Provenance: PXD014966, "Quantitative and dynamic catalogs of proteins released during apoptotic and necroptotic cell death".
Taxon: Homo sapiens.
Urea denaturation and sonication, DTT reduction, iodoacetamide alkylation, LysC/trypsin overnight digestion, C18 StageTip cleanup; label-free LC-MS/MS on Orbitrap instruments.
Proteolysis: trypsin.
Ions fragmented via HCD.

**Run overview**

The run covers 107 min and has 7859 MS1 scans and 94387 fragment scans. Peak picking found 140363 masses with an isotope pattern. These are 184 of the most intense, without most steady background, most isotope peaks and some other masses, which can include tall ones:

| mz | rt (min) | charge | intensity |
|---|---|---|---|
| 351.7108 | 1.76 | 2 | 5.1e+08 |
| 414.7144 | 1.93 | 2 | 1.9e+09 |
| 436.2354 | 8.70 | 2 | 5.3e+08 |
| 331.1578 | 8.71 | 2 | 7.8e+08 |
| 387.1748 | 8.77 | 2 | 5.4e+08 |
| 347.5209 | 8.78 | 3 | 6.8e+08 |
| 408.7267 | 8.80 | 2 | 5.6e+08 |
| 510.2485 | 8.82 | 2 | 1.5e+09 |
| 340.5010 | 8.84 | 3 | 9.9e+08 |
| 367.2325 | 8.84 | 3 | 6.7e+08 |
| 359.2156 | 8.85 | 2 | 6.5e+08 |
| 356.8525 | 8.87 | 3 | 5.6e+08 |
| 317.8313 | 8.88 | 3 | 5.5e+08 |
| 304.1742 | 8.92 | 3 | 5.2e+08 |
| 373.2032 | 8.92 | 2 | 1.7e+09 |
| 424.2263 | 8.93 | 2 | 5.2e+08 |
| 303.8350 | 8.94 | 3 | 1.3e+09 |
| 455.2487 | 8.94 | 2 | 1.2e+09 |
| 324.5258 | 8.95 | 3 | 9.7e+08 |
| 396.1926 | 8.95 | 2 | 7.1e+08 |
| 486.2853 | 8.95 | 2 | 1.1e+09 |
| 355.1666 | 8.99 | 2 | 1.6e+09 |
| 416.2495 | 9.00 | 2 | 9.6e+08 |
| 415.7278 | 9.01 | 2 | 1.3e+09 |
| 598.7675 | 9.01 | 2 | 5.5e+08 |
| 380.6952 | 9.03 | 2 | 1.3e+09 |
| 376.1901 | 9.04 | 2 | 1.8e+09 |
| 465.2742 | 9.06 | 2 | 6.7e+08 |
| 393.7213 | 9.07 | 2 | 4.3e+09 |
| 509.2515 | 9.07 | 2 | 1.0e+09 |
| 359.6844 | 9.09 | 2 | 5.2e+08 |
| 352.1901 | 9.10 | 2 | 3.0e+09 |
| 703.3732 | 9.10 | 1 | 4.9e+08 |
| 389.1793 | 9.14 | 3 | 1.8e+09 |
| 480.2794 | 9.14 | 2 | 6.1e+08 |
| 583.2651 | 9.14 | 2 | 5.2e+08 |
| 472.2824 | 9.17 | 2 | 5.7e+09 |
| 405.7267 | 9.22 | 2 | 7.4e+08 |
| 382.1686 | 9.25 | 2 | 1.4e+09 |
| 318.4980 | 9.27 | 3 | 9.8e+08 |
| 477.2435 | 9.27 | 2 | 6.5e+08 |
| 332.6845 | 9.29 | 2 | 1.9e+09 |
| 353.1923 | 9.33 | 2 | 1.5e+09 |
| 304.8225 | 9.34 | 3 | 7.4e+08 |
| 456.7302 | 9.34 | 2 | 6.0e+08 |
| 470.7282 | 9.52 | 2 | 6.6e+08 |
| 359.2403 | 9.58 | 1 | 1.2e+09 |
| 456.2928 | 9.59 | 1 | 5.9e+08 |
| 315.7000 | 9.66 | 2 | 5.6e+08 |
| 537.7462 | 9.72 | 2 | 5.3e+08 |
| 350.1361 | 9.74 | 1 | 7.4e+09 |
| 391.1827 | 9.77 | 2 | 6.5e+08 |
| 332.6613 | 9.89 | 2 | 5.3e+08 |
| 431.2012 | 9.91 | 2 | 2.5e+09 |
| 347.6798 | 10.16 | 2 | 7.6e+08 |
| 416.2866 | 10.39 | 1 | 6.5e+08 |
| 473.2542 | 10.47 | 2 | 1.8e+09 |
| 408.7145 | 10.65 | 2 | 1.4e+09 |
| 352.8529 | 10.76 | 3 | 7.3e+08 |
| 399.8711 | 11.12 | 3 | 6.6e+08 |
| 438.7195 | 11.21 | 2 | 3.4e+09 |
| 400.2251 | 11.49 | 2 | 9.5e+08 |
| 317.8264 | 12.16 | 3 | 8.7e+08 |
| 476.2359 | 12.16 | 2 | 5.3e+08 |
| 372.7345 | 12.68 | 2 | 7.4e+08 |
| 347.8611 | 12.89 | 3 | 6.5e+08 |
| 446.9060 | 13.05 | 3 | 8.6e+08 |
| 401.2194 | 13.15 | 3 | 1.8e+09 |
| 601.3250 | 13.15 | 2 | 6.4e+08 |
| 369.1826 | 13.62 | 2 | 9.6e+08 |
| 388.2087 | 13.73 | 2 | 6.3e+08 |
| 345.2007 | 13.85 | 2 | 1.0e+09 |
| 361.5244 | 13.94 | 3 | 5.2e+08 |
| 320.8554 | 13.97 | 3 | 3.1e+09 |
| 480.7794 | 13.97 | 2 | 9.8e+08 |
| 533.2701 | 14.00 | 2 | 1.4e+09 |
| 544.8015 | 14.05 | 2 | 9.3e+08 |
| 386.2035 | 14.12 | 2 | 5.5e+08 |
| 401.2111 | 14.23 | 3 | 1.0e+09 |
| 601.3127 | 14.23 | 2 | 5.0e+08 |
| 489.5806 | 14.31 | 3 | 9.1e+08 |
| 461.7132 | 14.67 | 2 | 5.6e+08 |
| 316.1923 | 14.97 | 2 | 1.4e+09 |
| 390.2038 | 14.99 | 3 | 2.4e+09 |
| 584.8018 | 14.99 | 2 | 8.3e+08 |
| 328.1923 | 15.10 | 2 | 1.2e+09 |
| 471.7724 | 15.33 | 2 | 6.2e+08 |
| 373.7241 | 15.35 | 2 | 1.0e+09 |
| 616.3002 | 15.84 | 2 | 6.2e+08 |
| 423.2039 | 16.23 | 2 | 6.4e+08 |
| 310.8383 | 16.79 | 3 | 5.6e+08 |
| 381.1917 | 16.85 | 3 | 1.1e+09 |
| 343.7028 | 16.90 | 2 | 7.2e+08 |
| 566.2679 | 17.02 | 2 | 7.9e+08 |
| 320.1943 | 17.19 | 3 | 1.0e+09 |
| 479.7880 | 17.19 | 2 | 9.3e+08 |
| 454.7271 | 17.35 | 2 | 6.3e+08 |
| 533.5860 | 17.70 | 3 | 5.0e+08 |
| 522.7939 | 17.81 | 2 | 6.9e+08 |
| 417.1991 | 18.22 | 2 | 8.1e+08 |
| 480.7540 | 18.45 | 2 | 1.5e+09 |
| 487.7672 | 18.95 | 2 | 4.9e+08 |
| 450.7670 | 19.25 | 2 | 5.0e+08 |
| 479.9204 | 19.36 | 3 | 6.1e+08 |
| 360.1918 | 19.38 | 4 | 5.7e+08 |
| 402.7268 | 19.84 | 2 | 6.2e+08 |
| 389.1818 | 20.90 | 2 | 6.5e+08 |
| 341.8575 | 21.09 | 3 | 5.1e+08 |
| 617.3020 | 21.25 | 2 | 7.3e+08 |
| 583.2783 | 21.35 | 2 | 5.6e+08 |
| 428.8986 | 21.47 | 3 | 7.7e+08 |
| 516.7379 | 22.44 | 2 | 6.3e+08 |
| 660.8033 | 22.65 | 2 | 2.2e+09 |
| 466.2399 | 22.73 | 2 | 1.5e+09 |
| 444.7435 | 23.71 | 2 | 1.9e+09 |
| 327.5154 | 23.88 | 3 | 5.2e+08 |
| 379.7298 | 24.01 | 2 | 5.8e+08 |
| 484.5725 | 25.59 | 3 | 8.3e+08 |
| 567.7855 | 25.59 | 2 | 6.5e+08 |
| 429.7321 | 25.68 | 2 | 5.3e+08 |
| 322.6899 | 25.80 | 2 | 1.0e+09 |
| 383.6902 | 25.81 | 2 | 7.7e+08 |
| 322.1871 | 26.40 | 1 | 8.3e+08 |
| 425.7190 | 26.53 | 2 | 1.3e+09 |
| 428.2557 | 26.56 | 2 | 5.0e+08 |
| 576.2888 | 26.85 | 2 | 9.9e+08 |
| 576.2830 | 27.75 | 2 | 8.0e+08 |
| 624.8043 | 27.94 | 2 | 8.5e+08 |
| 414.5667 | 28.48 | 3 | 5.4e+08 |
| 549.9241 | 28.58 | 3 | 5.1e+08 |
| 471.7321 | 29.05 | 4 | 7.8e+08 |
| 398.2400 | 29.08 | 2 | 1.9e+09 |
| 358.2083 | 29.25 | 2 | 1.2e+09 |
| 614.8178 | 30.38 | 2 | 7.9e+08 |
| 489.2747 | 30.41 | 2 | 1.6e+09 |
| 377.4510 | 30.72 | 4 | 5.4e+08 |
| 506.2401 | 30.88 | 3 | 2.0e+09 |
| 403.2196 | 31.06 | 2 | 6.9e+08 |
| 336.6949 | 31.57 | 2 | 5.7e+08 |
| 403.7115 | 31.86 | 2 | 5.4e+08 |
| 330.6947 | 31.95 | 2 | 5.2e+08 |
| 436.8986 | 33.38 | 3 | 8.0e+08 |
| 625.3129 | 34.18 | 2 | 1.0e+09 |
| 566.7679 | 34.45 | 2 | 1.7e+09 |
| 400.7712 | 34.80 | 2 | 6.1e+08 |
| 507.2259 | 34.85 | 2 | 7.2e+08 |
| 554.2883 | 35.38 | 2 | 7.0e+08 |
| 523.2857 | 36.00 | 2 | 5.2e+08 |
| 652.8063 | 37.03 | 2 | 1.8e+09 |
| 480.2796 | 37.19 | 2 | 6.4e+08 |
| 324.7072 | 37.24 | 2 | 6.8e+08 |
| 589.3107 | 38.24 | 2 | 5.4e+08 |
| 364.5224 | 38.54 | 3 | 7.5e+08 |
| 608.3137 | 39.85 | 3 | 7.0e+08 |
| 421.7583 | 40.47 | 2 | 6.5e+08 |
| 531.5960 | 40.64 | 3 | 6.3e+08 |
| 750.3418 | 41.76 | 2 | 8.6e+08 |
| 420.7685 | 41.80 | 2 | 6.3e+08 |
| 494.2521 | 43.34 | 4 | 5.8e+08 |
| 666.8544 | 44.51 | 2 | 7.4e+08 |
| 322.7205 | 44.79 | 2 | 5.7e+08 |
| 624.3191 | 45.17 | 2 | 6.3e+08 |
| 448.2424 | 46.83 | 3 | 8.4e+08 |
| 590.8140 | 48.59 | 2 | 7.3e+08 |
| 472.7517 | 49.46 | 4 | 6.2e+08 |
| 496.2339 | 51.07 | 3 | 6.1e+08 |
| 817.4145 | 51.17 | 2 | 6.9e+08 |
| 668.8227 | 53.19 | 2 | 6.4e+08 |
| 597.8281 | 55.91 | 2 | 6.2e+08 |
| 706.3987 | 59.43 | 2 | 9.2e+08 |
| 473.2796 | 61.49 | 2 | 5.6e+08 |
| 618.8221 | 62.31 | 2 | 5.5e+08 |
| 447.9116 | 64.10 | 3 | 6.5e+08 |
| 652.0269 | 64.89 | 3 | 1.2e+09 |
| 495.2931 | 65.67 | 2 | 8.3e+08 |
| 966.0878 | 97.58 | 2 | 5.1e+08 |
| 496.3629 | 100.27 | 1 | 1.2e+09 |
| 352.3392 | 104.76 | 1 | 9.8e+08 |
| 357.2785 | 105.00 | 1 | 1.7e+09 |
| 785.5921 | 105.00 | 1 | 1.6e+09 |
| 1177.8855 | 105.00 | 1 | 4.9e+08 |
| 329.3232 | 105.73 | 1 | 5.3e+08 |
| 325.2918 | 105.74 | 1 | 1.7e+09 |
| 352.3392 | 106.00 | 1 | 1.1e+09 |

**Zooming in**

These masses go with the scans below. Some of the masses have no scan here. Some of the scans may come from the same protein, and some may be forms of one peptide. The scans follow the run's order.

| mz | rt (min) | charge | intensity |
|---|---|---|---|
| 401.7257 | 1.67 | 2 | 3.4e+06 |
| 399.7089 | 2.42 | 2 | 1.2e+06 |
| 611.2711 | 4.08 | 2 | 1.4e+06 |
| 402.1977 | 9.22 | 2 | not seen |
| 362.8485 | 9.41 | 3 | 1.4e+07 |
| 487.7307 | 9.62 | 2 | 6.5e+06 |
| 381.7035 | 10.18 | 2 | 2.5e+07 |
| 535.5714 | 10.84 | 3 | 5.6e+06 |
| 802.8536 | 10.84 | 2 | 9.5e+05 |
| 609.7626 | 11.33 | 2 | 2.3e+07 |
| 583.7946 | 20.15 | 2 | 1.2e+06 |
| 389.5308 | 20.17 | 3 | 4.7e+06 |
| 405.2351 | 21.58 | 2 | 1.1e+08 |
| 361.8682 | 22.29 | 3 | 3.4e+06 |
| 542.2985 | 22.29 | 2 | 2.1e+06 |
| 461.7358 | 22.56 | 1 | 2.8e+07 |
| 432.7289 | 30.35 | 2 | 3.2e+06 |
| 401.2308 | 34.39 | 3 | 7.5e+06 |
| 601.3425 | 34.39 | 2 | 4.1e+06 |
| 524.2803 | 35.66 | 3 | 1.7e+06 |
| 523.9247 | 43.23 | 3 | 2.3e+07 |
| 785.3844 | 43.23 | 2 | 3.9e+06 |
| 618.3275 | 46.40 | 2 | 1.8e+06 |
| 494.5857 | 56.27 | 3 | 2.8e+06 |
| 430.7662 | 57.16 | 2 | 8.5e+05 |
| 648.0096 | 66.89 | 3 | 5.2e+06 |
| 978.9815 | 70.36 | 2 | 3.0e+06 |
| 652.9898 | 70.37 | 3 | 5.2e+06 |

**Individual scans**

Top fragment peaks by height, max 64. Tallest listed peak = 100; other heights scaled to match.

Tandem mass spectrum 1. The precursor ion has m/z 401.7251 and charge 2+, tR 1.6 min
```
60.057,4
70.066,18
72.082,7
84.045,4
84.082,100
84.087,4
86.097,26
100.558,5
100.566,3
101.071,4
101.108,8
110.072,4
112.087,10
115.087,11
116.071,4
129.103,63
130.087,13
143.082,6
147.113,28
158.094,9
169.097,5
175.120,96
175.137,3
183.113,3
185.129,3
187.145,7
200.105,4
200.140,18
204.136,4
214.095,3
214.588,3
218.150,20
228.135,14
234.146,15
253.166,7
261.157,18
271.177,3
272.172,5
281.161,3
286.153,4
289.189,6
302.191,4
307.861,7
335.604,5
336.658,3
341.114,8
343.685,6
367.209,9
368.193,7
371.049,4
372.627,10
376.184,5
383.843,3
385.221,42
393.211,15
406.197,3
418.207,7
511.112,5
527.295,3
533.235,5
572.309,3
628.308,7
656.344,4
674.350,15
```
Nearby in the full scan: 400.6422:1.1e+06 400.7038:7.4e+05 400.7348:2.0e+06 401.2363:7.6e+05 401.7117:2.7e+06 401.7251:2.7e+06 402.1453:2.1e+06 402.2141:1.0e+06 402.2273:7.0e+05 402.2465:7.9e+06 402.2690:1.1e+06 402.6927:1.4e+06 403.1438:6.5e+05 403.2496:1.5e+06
Annotated peaks: y1 147.113, y2 204.136, y3 261.157, y4 376.184, y8 674.350, b8 656.344, y1-H2O 129.103, y1-NH3 130.087, b2-NH3 169.097, a1 101.108, precursor-NH3²⁺ 393.211, imm V 72.082, imm K-NH3 84.082
Ranking: {"KGAAVDGGK": 0.99}
Source protein: B-cell receptor-associated protein 31 (BCAP31, P51572)

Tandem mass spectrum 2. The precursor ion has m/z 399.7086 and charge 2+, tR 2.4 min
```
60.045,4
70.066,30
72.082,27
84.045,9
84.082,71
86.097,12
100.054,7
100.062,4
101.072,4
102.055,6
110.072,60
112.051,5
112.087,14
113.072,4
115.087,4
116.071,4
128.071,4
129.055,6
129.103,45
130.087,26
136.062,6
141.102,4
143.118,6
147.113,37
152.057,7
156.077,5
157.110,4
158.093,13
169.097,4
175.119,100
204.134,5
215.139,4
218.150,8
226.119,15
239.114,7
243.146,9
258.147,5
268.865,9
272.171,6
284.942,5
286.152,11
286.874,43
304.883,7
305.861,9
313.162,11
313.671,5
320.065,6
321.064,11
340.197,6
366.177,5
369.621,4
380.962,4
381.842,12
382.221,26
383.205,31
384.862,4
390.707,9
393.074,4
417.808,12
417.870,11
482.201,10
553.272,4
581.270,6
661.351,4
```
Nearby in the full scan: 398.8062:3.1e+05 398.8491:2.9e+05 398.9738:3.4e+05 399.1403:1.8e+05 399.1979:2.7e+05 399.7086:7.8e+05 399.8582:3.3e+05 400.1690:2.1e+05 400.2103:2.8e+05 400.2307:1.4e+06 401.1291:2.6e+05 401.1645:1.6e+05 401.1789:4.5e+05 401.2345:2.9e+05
Annotated peaks: y1 147.113, y2 218.150, y6 661.351, b2 239.114, b4 482.201, b5 581.270, y1-H2O 129.103, y1-NH3 130.087, a5 553.272, precursor-H2O²⁺ 390.707, imm V 72.082, imm E-H2O 84.045, imm K-NH3 84.082, imm E 102.055, imm H 110.072
Ranking: {"HTENVAK": 0.95}
Source protein: Transcriptional repressor CTCF (CTCF, P49711)

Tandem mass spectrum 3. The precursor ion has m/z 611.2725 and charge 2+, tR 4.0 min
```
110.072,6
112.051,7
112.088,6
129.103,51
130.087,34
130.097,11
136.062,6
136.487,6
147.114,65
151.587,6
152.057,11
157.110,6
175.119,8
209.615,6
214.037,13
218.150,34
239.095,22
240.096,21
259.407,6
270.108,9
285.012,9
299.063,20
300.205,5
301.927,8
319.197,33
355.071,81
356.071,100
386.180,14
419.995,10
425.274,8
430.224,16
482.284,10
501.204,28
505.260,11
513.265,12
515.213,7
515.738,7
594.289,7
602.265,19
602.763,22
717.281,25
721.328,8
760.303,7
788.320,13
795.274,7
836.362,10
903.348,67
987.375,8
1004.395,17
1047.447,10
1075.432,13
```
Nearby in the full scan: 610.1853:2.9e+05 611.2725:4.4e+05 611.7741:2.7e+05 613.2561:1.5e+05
Annotated peaks: y1 147.114, y2 218.150, y3 319.197, y5 505.260, y7 721.328, y8 836.362, b3 386.180, b4 501.204, b6 717.281, b7 788.320, b8 903.348, b9 1004.395, b10 1075.432, y1-H2O 129.103, y1-NH3 130.087, b9-NH3 987.375, precursor-H2O²⁺ 602.265, precursor-NH3²⁺ 602.763, imm R-NH3 112.088
Ranking: {"RNDDSEADTAK": 0.99}
Source protein: Telomere-associated protein RIF1 (RIF1, Q5UIP0)

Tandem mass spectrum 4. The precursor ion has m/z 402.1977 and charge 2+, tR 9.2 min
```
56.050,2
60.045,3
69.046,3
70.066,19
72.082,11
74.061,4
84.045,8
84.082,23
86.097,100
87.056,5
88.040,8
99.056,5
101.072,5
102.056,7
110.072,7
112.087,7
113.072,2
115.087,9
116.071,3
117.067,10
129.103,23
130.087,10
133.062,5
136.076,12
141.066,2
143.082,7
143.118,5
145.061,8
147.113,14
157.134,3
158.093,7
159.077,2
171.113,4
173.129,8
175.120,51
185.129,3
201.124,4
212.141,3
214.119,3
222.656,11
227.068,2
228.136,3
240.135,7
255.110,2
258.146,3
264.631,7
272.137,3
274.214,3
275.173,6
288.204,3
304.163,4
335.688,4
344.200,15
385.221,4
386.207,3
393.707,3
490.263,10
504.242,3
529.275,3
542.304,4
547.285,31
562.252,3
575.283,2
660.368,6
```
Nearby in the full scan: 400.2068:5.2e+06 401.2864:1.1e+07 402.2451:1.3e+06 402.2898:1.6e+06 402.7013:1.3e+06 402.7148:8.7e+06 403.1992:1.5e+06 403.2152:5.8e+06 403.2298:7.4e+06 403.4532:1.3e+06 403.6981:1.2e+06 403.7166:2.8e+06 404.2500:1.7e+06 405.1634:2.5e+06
Annotated peaks: y1 175.120, y2 304.163, y4 504.242, b2 171.113, y1-NH3 158.093, a2 143.118, imm V 72.082, imm E-H2O 84.045, imm E 102.056, imm R-NH3 112.087
Ranking: {"AVEEAER": 0.55}

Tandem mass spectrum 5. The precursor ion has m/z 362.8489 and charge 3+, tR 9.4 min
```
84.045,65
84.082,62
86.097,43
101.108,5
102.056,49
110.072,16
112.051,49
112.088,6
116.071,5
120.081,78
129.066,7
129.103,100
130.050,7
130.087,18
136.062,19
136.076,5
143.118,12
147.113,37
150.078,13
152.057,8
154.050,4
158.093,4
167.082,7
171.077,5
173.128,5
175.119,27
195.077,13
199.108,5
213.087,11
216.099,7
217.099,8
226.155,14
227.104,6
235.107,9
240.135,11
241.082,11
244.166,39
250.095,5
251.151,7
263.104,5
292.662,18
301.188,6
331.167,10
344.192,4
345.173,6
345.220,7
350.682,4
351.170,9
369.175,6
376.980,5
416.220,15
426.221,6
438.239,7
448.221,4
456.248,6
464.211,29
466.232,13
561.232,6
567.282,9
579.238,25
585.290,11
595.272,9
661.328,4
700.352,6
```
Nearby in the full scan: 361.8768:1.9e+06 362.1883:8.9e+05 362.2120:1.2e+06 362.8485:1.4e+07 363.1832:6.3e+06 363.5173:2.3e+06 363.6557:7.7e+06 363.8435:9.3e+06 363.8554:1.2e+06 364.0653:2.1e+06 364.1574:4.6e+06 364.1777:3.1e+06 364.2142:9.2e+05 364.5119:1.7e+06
Annotated peaks: y1 147.113, y2 244.166, y6 700.352, y6²⁺ 350.682, y1-H2O 129.103, y1-NH3 130.087, y2-H2O 226.155, y4-H2O 456.248, y5-H2O 585.290, b2-H2O 241.082, b3-H2O 369.175, b4-H2O 466.232, b5-H2O 595.272, a1 102.056, imm E-H2O 84.045, imm K-NH3 84.082, imm K 101.108
Ranking: {"EEKPEETPK": 0.99}
Source protein: Telomere-associated protein RIF1 (RIF1, Q5UIP0)

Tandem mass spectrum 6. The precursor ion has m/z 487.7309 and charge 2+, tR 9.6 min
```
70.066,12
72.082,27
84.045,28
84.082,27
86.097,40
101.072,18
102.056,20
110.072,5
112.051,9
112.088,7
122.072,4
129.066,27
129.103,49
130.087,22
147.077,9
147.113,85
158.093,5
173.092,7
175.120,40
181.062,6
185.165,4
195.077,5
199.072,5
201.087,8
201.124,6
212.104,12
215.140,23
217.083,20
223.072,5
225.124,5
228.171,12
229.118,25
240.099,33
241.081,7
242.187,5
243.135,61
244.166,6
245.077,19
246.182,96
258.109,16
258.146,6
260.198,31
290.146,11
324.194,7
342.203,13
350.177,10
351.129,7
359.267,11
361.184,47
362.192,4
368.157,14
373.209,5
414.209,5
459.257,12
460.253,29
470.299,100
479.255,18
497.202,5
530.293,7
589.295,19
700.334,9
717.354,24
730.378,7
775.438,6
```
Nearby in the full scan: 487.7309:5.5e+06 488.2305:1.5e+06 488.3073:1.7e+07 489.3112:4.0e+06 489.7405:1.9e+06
Annotated peaks: y1 175.120, y2 290.146, y3 361.184, y4 460.253, y5 589.295, y6 717.354, b2 258.109, y1-NH3 158.093, y6-NH3 700.334, y6-H2O²⁺ 350.177, y7-H2O²⁺ 414.209, b2-H2O 240.099, b2-NH3 241.081, b3-H2O 368.157, b4-H2O 497.202, a1 102.056, imm V 72.082, imm E-H2O 84.045, imm Q 101.072, imm R-NH3 112.088
Ranking: {"EQQEVADR": 0.95}
Source protein: Serine hydrolase RBBP9 (RBBP9, O75884)

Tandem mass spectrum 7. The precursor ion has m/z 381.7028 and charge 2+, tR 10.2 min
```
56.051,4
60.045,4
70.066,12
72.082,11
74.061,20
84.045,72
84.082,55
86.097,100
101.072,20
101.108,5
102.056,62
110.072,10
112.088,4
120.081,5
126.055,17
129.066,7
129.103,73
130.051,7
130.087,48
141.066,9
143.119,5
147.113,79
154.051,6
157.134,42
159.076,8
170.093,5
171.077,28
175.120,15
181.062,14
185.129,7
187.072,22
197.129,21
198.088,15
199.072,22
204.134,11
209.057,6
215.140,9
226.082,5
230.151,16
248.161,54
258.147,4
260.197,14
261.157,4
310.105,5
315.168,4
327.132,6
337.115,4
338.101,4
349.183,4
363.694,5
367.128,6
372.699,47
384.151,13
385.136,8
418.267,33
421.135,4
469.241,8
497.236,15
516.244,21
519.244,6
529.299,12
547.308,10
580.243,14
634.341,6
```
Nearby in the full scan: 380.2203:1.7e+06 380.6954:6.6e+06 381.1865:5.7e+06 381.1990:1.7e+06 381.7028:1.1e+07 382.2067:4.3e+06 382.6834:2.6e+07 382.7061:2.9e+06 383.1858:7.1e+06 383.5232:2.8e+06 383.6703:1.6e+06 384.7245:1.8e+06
Annotated peaks: y1 147.113, y2 248.161, y4 418.267, y5 547.308, y6 634.341, y1-H2O 129.103, y1-NH3 130.087, y2-H2O 230.151, y5-H2O 529.299, b2-H2O 198.088, b2-NH3 199.072, b3-H2O 327.132, b4-H2O 384.151, b4-NH3 385.136, b5-H2O 497.236, a1 101.072, precursor-H2O²⁺ 372.699, internal-EG-CO 159.076, internal-EG 187.072, internal-LT-H2O 197.129, internal-LT 215.140, imm S 60.045, imm T 74.061, imm E-H2O 84.045, imm K-NH3 84.082, imm L/I 86.097, imm K 101.108, imm E 102.056
Ranking: {"QSEGLTK": 0.99}
Source protein: B-cell receptor-associated protein 31 (BCAP31, P51572)

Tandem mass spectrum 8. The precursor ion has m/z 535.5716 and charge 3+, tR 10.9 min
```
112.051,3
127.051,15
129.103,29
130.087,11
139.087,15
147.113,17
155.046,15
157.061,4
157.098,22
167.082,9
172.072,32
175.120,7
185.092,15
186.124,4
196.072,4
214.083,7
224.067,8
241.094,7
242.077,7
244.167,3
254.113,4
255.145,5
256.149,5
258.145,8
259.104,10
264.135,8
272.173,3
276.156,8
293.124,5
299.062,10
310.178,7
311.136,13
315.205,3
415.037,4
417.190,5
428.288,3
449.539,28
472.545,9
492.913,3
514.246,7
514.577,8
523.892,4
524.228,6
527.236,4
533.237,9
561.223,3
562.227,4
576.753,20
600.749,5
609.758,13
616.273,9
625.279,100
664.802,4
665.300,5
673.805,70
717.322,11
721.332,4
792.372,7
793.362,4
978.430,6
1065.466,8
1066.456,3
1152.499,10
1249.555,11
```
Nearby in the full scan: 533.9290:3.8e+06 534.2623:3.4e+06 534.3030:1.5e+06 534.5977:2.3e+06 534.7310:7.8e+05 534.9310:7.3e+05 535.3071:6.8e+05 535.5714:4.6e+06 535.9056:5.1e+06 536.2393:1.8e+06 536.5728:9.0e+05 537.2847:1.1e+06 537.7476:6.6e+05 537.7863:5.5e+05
Annotated peaks: y1 147.113, y2 276.156, y5 721.332, y6 792.372, y8 978.430, y9 1065.466, y9²⁺ 533.237, y10 1152.499, y10²⁺ 576.753, y11 1249.555, y11²⁺ 625.279, y12²⁺ 673.805, y12³⁺ 449.539, y13²⁺ 717.322, b2 172.072, b3 259.104, y1-H2O 129.103, y1-NH3 130.087, y2-H2O 258.145, y9-H2O²⁺ 524.228, y11-H2O²⁺ 616.273, y12-H2O²⁺ 664.802, b2-NH3 155.046, b3-H2O 241.094, b3-NH3 242.077, internal-SP-CO 157.098, internal-SP-H2O 167.082, internal-SP 185.092, y12-H2O²⁺ isotope 665.300
Ranking: {"GNSPPSSGEAC(+57.02)REEK": 0.99}
Source protein: N-alpha-acetyltransferase 10 (NAA10, P41227)

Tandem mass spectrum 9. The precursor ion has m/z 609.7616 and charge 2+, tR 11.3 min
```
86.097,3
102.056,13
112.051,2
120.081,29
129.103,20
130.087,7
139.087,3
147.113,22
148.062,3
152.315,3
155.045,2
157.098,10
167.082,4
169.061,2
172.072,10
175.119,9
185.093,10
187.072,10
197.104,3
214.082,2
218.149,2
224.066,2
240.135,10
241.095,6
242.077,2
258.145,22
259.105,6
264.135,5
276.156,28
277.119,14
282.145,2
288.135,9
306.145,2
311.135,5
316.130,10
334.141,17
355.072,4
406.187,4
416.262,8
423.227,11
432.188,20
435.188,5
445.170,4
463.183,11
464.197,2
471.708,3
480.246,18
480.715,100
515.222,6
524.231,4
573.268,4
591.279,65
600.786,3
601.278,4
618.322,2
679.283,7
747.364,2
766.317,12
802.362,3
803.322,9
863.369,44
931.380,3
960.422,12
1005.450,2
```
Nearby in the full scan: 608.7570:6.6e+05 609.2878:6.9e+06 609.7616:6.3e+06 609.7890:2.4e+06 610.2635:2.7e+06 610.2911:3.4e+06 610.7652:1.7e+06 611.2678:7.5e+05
Against scan 8, this peptide measures about 386.18 Da lighter. The peaks in common include that scan's b2 and b3. Moved by the same mass, divided by the ion's charge: scan 8's y6 to 406.187 (y3 here), y9 to 679.283 (y6 here), y10 to 766.317 (y7 here), y11 to 863.369 (y8 here), y11²⁺ to 432.188 (y8²⁺ here).
Annotated peaks: y1 175.119, y3 406.187, y6 679.283, y7 766.317, y8 863.369, y8²⁺ 432.188, y9 960.422, y9²⁺ 480.715, y10²⁺ 524.231, b2 172.072, b3 259.105, y9-H2O²⁺ 471.708, y10-H2O²⁺ 515.222, b2-NH3 155.045, b3-H2O 241.095, b3-NH3 242.077, internal-SPP-H2O 264.135, internal-SPP 282.145, imm E 102.056
Ranking: {"GNSPPSSGEAC(+57.02)R": 0.99}
Source protein: N-alpha-acetyltransferase 10 (NAA10, P41227)

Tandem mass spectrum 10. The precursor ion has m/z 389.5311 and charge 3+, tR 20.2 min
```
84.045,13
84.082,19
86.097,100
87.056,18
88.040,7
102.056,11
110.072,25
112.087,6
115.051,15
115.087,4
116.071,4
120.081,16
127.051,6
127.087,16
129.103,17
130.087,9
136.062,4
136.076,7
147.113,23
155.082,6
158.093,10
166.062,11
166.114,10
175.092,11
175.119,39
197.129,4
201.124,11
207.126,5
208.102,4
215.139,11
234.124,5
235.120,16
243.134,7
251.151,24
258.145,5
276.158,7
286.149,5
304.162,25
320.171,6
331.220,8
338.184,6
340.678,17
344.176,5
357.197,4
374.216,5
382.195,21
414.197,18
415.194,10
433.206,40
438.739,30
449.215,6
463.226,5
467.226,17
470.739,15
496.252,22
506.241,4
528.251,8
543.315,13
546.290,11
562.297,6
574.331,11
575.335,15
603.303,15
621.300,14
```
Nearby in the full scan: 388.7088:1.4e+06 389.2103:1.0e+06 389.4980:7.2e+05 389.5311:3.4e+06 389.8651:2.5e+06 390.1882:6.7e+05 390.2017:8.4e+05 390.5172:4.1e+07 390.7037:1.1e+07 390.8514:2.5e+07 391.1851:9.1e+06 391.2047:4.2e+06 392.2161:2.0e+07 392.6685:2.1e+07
Annotated peaks: y1 175.119, y2 304.162, y3 433.206, y4 546.290, b2 251.151, b3 338.184, b4 467.226, b6 621.300, y1-NH3 158.093, y2-H2O 286.149, y3-H2O 415.194, y3-H2O²⁺ 208.102, b3-H2O 320.171, b4-H2O 449.215, internal-PG-CO 127.087, internal-PG 155.082, internal-LE-CO 215.139, internal-LE 243.134, imm E-H2O 84.045, imm L/I 86.097, imm E 102.056, imm H 110.072, imm R-NH3 112.087
Ranking: {"LHSEPGLEER": 0.99}
Source protein: Mitochondrial assembly of ribosomal large subunit protein 1 (MALSU1, Q96EH3)

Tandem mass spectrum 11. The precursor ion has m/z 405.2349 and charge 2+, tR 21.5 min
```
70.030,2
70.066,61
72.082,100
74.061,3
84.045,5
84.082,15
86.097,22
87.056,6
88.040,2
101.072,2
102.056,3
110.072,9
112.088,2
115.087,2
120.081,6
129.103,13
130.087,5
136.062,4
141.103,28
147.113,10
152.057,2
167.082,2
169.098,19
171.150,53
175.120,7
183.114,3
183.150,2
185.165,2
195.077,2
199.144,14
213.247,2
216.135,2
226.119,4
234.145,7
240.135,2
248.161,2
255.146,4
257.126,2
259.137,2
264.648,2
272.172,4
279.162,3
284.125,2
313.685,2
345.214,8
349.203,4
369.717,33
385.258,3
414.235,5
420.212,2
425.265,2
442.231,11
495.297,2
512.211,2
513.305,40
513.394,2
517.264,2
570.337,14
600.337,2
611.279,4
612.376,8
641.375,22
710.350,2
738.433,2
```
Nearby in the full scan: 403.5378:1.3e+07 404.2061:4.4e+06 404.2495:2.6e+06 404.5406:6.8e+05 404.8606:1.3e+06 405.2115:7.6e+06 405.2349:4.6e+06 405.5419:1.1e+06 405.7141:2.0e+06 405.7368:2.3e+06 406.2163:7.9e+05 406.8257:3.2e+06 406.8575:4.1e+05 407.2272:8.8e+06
Annotated peaks: y1 175.120, y2 272.172, y3 385.258, y5 570.337, y6 641.375, y7 738.433, y7²⁺ 369.717, b2 169.098, b3 240.135, y2-NH3 255.146, a2 141.103, internal-PAG 226.119, internal-AGQ 257.126, imm P 70.066, imm Q-NH3 84.045, imm L/I 86.097, imm Q 101.072, imm R-NH3 112.088
Ranking: {"APAGQLPR": 0.99}
Source protein: DNA replication licensing factor MCM3 (MCM3, P25205)

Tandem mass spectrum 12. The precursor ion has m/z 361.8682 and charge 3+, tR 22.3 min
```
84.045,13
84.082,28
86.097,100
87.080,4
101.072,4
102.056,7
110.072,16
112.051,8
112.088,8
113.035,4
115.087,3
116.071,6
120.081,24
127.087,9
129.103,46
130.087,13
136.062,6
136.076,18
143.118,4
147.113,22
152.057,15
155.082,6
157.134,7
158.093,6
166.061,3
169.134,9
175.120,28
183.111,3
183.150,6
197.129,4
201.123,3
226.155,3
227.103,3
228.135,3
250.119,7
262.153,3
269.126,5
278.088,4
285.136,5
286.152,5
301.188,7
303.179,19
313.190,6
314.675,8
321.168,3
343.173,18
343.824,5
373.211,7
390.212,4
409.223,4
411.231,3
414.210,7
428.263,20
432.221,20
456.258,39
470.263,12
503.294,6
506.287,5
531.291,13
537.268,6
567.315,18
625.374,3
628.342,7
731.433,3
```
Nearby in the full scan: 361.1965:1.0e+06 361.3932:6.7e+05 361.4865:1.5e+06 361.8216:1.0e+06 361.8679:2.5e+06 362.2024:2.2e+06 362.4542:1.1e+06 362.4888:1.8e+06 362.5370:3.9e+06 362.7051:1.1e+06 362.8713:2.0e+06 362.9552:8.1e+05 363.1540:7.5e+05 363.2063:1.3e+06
Annotated peaks: y1 175.120, y2 303.179, y3 432.221, y4 531.291, y5 628.342, y5²⁺ 314.675, b2 286.152, b3 343.173, b4 456.258, y1-NH3 158.093, y3-H2O 414.210, b2-NH3 269.126, a4 428.263, imm E-H2O 84.045, imm L/I 86.097, imm Q 101.072, imm E 102.056, imm R-NH3 112.088
Ranking: {"REGLPVEQR": 0.99}
Source protein: Alpha-ketoglutarate-dependent dioxygenase FTO (FTO, Q9C0B1)

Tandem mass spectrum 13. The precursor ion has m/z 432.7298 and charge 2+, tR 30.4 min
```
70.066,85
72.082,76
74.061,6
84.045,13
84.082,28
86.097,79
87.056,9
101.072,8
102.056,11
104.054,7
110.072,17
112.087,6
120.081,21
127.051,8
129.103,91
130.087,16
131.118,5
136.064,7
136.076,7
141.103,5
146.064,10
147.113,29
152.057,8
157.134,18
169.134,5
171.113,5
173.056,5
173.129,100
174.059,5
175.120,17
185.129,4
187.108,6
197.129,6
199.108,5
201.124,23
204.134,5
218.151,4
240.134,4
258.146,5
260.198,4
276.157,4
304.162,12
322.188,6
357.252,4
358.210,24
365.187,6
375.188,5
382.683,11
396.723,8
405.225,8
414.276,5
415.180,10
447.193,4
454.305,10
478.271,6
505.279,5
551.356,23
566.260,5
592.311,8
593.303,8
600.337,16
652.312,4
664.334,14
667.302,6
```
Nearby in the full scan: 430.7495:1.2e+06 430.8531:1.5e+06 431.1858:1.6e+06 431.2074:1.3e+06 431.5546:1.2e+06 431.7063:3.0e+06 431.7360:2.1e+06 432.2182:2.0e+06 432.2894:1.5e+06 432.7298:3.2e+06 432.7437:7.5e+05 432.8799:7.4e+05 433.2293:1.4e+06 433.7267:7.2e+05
Annotated peaks: y1 147.113, y2 218.151, y3 365.187, y4 478.271, y5 593.303, y6 664.334, b2 201.124, y1-H2O 129.103, y1-NH3 130.087, y4-CH4SO 414.276, y6-CH4SO 600.337, a2 173.129, internal-ADIM(+15.99) 447.193, imm K-NH3 84.082, imm L/I 86.097, imm M 104.054
Ranking: {"SLADIM(+15.99)AK": 0.90}
Source protein: Large ribosomal subunit protein eL24 (RPL24, P83731)

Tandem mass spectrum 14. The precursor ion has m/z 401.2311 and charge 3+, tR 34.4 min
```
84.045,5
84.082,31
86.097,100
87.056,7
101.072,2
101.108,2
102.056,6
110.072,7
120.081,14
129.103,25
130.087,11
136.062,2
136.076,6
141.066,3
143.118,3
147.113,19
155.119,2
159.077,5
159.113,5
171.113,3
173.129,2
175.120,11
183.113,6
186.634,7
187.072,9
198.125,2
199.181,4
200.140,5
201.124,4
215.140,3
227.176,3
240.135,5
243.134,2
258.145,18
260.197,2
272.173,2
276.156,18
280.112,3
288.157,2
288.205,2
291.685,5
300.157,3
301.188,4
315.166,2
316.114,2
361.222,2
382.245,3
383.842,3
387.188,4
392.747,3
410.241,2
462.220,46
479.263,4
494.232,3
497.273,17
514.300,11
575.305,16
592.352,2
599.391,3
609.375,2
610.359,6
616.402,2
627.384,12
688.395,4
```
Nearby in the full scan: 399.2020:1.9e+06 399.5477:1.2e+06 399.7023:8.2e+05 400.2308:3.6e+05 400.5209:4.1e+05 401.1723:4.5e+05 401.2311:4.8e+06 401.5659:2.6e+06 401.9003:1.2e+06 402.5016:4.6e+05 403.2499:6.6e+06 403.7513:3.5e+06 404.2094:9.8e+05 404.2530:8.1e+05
Annotated peaks: y1 147.113, y2 276.156, y4 462.220, y5 575.305, y5²⁺ 288.157, y6 688.395, b2 200.140, b3 301.188, b5 514.300, b6 627.384, y1-H2O 129.103, y1-NH3 130.087, y2-H2O 258.145, y3-H2O 387.188, b2-NH3 183.113, b4-H2O 382.245, b5-NH3 497.273, b6-H2O 609.375, b6-NH3 610.359, a1 101.108, a6 599.391, internal-LG-CO 143.118, internal-GE-CO 159.077, internal-LG 171.113, internal-TV-CO 173.129, internal-GE 187.072, internal-LL-CO 199.181, internal-TV 201.124, internal-LL 227.176, internal-LGE 300.157, internal-TVN 315.166, internal-GEE 316.114, imm E-H2O 84.045, imm K-NH3 84.082, imm L/I 86.097, imm N 87.056, imm E 102.056
Ranking: {"KATVNLLGEEK": 0.99}
Source protein: Receptor expression-enhancing protein 5 (REEP5, Q00765)

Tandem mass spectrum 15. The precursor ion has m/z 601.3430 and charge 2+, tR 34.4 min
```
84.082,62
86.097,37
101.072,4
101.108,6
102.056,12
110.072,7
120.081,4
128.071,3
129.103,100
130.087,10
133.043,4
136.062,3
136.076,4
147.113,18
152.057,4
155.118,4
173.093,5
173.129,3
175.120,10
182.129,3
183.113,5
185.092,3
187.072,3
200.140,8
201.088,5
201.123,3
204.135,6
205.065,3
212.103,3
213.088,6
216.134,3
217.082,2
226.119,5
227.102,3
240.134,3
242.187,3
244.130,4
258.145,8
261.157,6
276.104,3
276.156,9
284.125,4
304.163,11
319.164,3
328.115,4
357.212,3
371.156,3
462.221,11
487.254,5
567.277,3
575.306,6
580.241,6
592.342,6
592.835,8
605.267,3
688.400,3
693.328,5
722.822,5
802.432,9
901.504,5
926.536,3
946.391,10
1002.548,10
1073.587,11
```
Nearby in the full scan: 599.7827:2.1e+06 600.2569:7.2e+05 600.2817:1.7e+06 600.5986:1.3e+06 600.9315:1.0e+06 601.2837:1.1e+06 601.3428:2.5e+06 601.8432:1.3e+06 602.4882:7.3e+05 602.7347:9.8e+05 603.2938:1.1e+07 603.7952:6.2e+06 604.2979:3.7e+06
Same neutral mass as scan 14, at another charge and at about the same time. Shared peaks include scan 14's b2, y1, y2, y4 and y5.
Annotated peaks: y1 147.113, y2 276.156, y4 462.221, y5 575.306, y7 802.432, y8 901.504, y9 1002.548, y10 1073.587, b2 200.140, b9 926.536, y1-H2O 129.103, y1-NH3 130.087, y2-H2O 258.145, b2-H2O 182.129, b2-NH3 183.113, a1 101.108, precursor-H2O²⁺ 592.342, precursor-NH3²⁺ 592.835, imm K-NH3 84.082, imm L/I 86.097, imm E 102.056
Ranking: {"KATVNLLGEEK": 0.99}
Source protein: Receptor expression-enhancing protein 5 (REEP5, Q00765)

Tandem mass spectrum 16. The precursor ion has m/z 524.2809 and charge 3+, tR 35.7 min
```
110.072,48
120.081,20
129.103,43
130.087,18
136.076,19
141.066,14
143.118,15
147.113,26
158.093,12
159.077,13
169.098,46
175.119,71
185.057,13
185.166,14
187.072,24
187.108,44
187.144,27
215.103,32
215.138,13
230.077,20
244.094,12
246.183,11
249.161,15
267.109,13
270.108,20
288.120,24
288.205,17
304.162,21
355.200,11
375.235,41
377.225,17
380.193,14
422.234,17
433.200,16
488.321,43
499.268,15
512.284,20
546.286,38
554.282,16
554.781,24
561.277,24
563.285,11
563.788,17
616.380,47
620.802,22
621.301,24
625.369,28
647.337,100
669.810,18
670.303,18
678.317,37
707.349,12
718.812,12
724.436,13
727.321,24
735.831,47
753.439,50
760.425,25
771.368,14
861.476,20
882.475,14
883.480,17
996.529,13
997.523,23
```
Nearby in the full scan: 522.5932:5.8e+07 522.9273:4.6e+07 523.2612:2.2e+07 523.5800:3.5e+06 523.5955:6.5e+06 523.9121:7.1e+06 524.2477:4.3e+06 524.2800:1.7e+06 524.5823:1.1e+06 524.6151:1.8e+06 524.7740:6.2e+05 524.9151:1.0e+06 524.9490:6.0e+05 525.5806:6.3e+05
Annotated peaks: y1 147.113, y2 246.183, y4 512.284, y5 625.369, y6 724.436, b5 561.277, y1-H2O 129.103, y1-NH3 130.087, b9-CH4SO 882.475, imm H 110.072
Ranking: {"KM(+15.99)EGVTNAVLHEVK": 0.90}
Source protein: Alpha-ketoglutarate-dependent dioxygenase FTO (FTO, Q9C0B1)
Probable second peptide in the scan: VDNDENEHQLSLR, charge 3, m/z 523.58; its peaks: y1 175.119, b2 215.103, y2 288.205, y3 375.235, y4 488.321, y5 616.380, y6 753.439, y8 996.529

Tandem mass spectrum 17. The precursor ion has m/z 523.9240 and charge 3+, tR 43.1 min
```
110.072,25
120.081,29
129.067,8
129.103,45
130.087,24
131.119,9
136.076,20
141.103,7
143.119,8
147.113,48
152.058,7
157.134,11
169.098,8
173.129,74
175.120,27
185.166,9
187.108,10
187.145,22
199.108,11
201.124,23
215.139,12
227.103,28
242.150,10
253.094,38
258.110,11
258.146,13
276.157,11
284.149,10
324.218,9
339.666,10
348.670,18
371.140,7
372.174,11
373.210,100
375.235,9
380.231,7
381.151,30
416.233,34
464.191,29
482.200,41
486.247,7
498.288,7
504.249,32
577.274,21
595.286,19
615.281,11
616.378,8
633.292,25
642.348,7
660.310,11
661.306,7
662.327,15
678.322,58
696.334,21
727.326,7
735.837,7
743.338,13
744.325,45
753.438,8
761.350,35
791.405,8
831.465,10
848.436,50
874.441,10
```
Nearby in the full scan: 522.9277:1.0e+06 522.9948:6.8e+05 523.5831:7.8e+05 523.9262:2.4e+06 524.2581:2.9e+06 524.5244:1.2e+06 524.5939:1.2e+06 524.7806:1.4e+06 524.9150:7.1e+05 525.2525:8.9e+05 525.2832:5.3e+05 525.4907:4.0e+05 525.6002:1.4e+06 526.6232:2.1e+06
Annotated peaks: y1 147.113, y2 276.157, y3 373.210, y3²⁺ 187.108, y4 504.249, y5 633.292, y6 761.350, y7 874.441, b2 253.094, b3 381.151, b4 482.200, b5 595.286, b6 696.334, b6²⁺ 348.670, y1-H2O 129.103, y1-NH3 130.087, y2-H2O 258.146, y5-H2O 615.281, y6-H2O 743.338, y6-NH3 744.325, y6-H2O²⁺ 372.174, b4-H2O 464.191, b5-H2O 577.274, b6-H2O 678.322, b6-H2O²⁺ 339.666, b7-H2O 791.405, internal-TI-CO 187.145, internal-PE-CO 199.108, internal-TI 215.139, internal-PE 227.103, internal-IQ 242.150, internal-QE 258.110, imm H 110.072
Ranking: {"DHQTITIQEMPEK": 0.99}
Source protein: DNA replication licensing factor MCM3 (MCM3, P25205)

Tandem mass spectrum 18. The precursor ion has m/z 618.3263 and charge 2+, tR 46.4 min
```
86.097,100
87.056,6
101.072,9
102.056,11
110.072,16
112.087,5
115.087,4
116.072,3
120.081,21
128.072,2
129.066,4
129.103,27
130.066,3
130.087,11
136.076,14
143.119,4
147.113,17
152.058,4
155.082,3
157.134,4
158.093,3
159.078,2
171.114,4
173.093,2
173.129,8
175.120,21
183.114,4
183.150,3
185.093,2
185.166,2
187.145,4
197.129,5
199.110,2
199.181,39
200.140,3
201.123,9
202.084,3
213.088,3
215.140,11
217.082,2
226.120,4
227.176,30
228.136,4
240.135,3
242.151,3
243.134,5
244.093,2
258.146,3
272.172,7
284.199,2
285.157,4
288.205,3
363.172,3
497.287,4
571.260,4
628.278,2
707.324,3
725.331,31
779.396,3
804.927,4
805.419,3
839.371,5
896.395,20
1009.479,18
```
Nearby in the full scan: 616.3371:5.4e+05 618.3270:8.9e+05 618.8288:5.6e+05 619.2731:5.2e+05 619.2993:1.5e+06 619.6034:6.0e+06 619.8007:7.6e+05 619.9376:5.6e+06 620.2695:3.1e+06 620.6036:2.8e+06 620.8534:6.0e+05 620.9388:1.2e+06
Annotated peaks: y1 147.113, y4 571.260, y5 628.278, y6 725.331, y6²⁺ 363.172, y7 839.371, y8 896.395, y9 1009.479, b2 227.176, y1-H2O 129.103, y1-NH3 130.087, y6-H2O 707.324, a2 199.181, internal-IG-CO 143.119, internal-PG 155.082, internal-IG 171.114, internal-LIG 284.199, internal-IGN 285.157, imm L/I 86.097, imm N 87.056, imm Y 136.076
Ranking: {"ILIGNPGC(+57.02)TYK": 0.99}
Source protein: Alpha-ketoglutarate-dependent dioxygenase FTO (FTO, Q9C0B1)

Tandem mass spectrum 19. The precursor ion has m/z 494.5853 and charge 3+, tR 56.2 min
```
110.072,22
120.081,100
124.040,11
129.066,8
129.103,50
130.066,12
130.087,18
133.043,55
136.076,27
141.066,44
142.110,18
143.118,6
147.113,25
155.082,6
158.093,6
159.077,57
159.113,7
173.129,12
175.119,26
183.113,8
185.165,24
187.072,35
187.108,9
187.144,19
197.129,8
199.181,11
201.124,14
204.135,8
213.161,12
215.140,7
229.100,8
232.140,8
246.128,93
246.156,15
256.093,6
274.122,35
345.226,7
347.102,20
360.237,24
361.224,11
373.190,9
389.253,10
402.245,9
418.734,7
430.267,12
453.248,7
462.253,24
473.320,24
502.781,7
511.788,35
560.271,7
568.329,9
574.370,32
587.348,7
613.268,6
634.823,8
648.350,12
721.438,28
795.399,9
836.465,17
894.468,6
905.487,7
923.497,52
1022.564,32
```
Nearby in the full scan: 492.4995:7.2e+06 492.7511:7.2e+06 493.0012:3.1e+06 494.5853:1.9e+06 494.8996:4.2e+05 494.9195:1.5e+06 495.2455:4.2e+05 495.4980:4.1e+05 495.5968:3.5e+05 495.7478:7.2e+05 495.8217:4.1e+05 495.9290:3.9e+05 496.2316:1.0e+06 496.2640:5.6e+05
Annotated peaks: y1 147.113, y3 360.237, y4 473.320, y5 574.370, y6 721.438, y6²⁺ 361.224, y7 836.465, y7²⁺ 418.734, y8 923.497, y8²⁺ 462.253, y9 1022.564, y9²⁺ 511.788, y10²⁺ 568.329, y11²⁺ 648.350, b2 187.072, b3 347.102, y1-H2O 129.103, y1-NH3 130.087, y8-H2O 905.487, y8-H2O²⁺ 453.248, y9-H2O²⁺ 502.781, a2 159.077, internal-VS-CO 159.113, internal-IV-CO 185.165, internal-VS 187.108, internal-TI-CO 187.144, internal-TI-H2O 197.129, internal-IV 213.161, internal-TI 215.140, internal-C(+57.02)I-CO 246.128, internal-C(+57.02)I 274.122, internal-C(+57.02)IV 373.190, imm F 120.081, imm C(cam) 133.043
Ranking: {"GEC(+57.02)IVSDFTIGRK": 0.99}
Source protein: Nuclear pore complex protein Nup98-Nup96 (NUP98, P52948)

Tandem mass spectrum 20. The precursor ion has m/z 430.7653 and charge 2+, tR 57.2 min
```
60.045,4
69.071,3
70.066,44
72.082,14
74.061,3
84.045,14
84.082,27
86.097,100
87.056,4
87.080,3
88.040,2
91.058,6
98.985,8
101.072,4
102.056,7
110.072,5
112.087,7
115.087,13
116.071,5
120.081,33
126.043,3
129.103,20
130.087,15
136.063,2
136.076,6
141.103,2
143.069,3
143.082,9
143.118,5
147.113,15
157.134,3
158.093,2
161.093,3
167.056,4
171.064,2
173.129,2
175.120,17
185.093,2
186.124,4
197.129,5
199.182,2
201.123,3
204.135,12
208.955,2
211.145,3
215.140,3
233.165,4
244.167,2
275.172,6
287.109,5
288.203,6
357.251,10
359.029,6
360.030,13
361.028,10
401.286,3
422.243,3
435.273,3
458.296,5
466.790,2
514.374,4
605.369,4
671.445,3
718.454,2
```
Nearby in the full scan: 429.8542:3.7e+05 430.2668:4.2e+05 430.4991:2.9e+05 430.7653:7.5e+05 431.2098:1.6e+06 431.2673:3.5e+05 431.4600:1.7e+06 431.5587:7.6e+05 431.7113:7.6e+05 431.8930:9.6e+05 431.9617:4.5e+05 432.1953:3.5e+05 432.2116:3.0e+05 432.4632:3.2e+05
Annotated peaks: y1 147.113, y3 357.251, y4 458.296, y5 605.369, y6 718.454, b2 143.082, y1-H2O 129.103, y1-NH3 130.087, a2 115.087, internal-PL 211.145, imm P 70.066, imm T 74.061, imm K-NH3 84.082, imm L/I 86.097, imm F 120.081
Ranking: {"AALFTPLK": 0.75}
Source protein: Protein transport protein Sec23A (SEC23A, Q15436), if the peptide is right

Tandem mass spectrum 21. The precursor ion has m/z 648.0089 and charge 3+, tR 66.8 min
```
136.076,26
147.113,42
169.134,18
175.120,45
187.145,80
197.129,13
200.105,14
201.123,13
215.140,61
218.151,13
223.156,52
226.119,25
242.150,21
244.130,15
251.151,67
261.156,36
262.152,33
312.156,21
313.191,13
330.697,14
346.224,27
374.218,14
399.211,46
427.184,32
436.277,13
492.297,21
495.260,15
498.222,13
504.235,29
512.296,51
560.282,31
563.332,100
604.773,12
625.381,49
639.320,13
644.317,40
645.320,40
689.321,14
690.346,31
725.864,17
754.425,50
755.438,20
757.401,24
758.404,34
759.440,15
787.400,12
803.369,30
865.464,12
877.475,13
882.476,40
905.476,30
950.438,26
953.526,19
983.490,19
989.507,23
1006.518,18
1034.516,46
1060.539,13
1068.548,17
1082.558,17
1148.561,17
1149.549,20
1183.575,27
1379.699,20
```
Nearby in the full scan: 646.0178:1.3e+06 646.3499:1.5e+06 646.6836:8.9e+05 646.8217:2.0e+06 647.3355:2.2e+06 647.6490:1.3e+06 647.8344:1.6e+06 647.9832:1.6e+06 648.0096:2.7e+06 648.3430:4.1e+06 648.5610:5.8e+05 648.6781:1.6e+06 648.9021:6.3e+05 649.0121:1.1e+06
Annotated peaks: y1 175.120, y2 262.152, y3 399.211, y4 512.296, y5 625.381, y5²⁺ 313.191, y6 754.425, y7 882.476, y8 953.526, y9 1068.548, y10 1183.575, y12 1379.699, y12²⁺ 690.346, y13²⁺ 725.864, b2 251.151, b4 492.297, b5 563.332, b6²⁺ 330.697, b9 989.507, b9²⁺ 495.260, b10 1060.539, y7-NH3 865.464, b3-H2O 346.224, a2 223.156, internal-PV-CO 169.134, internal-PV 197.129, internal-QA 200.105, internal-LQ 242.150, internal-PVD 312.156, internal-PVDD 427.184, internal-PVDDA 498.222
Ranking: {"HLLQAPVDDAQEILHSR": 0.99}
Source protein: Protein transport protein Sec23A (SEC23A, Q15436)
Probable second peptide in the scan: TLVSTVGSM(+15.99)VFNEGEAQR, charge 3, m/z 647.65; its peaks: b2 215.140, y3 374.218, y5 560.282, y6 689.321, y7 803.369, y8 950.438

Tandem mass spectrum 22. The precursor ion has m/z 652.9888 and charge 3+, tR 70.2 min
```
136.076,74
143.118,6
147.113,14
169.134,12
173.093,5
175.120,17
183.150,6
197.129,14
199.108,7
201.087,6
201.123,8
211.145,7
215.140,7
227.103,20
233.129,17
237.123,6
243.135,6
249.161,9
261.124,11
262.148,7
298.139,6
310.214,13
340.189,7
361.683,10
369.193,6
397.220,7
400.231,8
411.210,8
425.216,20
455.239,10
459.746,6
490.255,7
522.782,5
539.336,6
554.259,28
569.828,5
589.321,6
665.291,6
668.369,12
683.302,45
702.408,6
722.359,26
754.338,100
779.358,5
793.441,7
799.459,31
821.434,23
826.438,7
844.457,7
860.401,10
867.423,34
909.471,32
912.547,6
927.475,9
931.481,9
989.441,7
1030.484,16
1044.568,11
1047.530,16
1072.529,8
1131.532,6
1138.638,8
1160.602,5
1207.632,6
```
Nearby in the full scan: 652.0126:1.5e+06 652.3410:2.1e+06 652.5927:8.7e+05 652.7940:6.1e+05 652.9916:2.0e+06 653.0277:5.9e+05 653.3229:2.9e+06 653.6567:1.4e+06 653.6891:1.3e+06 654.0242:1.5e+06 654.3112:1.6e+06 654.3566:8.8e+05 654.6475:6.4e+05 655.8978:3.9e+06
Annotated peaks: y1 175.120, y3 425.216, y4 554.259, y5 683.302, y6 754.338, y7 867.423, y8 1030.484, y9 1131.532, b2 197.129, b3 310.214, b6 668.369, b8 826.438, b9 927.475, y5-H2O 665.291, b9-H2O 909.471, b10-H2O 1072.529, a2 169.134, internal-AT 173.093, internal-AE 201.087, internal-LT 215.140, imm Y 136.076
Ranking: {"PVLTQESATYIAEEYSR": 0.99}
Source protein: DNA replication licensing factor MCM3 (MCM3, P25205)

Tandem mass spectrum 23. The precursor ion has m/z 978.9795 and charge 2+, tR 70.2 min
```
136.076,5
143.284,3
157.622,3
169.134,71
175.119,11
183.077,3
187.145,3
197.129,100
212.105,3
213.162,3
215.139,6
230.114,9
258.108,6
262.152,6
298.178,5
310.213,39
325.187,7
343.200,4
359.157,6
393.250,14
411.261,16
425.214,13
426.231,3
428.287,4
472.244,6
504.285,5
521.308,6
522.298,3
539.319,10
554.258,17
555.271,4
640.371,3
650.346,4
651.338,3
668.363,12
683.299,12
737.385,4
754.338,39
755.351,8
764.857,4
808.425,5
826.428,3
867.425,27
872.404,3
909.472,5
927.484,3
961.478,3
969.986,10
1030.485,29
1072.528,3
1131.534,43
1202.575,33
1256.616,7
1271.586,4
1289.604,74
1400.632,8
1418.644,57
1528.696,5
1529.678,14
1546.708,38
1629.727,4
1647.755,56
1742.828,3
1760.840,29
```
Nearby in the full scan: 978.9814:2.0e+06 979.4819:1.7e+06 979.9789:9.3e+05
Same neutral mass as scan 22, at another charge and at about the same time. Recurring here: scan 22's y1, y3, y4, y5, y6, y7, y8 and y9.
Annotated peaks: y1 175.119, y2 262.152, y3 425.214, y4 554.258, y5 683.299, y6 754.338, y7 867.425, y8 1030.485, y9 1131.534, y10 1202.575, y11 1289.604, y12 1418.644, y13 1546.708, y14 1647.755, y15 1760.840, b2 197.129, b3 310.213, b4 411.261, b5 539.319, b6 668.363, b8 826.428, b9 927.484, y11-H2O 1271.586, y12-H2O 1400.632, y13-H2O 1528.696, y13-NH3 1529.678, y13-H2O²⁺ 764.857, y15-H2O 1742.828, y15-NH3²⁺ 872.404, b4-H2O 393.250, b5-H2O 521.308, b5-NH3 522.298, b6-H2O 650.346, b6-NH3 651.338, b7-H2O 737.385, b8-H2O 808.425, b9-H2O 909.472, b10-H2O 1072.528, a2 169.134, a6 640.371, precursor-H2O²⁺ 969.986, internal-LT-CO 187.145, internal-TQ-H2O 212.105, internal-VL 213.162, internal-LT 215.139, internal-TQ 230.114, internal-QE 258.108, internal-LTQ-H2O 325.187, internal-LTQ 343.200, internal-TQE 359.157, internal-LTQE 472.244, imm Y 136.076
Ranking: {"PVLTQESATYIAEEYSR": 0.99}
Source protein: DNA replication licensing factor MCM3 (MCM3, P25205)

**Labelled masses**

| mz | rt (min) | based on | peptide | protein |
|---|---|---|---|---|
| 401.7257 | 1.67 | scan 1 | KGAAVDGGK | BCAP31 |
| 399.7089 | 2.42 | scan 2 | HTENVAK | CTCF |
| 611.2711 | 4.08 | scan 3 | RNDDSEADTAK | RIF1 |
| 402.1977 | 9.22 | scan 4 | AVEEAER (uncertain) | - |
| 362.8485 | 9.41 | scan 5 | EEKPEETPK | RIF1 |
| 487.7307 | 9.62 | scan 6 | EQQEVADR | RBBP9 |
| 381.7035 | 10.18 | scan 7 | QSEGLTK | BCAP31 |
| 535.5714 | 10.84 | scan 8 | GNSPPSSGEAC(+57.02)REEK | NAA10 |
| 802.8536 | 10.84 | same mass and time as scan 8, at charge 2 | GNSPPSSGEAC(+57.02)REEK | NAA10 |
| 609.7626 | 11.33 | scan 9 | GNSPPSSGEAC(+57.02)R | NAA10 |
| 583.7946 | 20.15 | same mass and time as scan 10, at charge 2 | LHSEPGLEER | MALSU1 |
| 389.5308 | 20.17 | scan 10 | LHSEPGLEER | MALSU1 |
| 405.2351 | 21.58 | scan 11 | APAGQLPR | MCM3 |
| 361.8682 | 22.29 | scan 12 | REGLPVEQR | FTO |
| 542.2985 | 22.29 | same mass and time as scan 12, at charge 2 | REGLPVEQR | FTO |
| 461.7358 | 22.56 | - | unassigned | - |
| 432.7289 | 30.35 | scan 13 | SLADIM(+15.99)AK | RPL24 |
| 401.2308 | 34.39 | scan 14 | KATVNLLGEEK | REEP5 |
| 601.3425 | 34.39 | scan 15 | KATVNLLGEEK | REEP5 |
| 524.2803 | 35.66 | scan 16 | KM(+15.99)EGVTNAVLHEVK | FTO |
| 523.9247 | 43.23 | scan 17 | DHQTITIQEMPEK | MCM3 |
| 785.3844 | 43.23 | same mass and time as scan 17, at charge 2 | DHQTITIQEMPEK | MCM3 |
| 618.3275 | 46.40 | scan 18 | ILIGNPGC(+57.02)TYK | FTO |
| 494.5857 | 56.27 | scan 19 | GEC(+57.02)IVSDFTIGRK | NUP98 |
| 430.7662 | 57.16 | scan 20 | AALFTPLK (uncertain) | SEC23A, if the peptide is right |
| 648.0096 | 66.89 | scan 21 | HLLQAPVDDAQEILHSR | SEC23A |
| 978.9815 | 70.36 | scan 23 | PVLTQESATYIAEEYSR | MCM3 |
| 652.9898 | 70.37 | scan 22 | PVLTQESATYIAEEYSR | MCM3 |

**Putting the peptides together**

- Scans 1 and 7: 2 peptides of B-cell receptor-associated protein 31 (BCAP31, P51572). These scans cover residues 159-167 and 215-221 of its 246 residues.
- Scans 3 and 5: 2 peptides of Telomere-associated protein RIF1 (RIF1, Q5UIP0). These scans cover residues 1881-1889 and 1948-1958 of its 2472 residues.
- Scans 8 and 9: 2 peptides of N-alpha-acetyltransferase 10 (NAA10, P41227). These scans cover residues 184-198 of its 235 residues.
- Scans 11, 17, 22 and 23: 3 peptides of DNA replication licensing factor MCM3 (MCM3, P25205). These scans cover residues 195-215 and 580-596 of its 808 residues.
- Scans 12, 16 and 18: 3 peptides of Alpha-ketoglutarate-dependent dioxygenase FTO (FTO, Q9C0B1). These scans cover residues 97-107 and 409-431 of its 505 residues.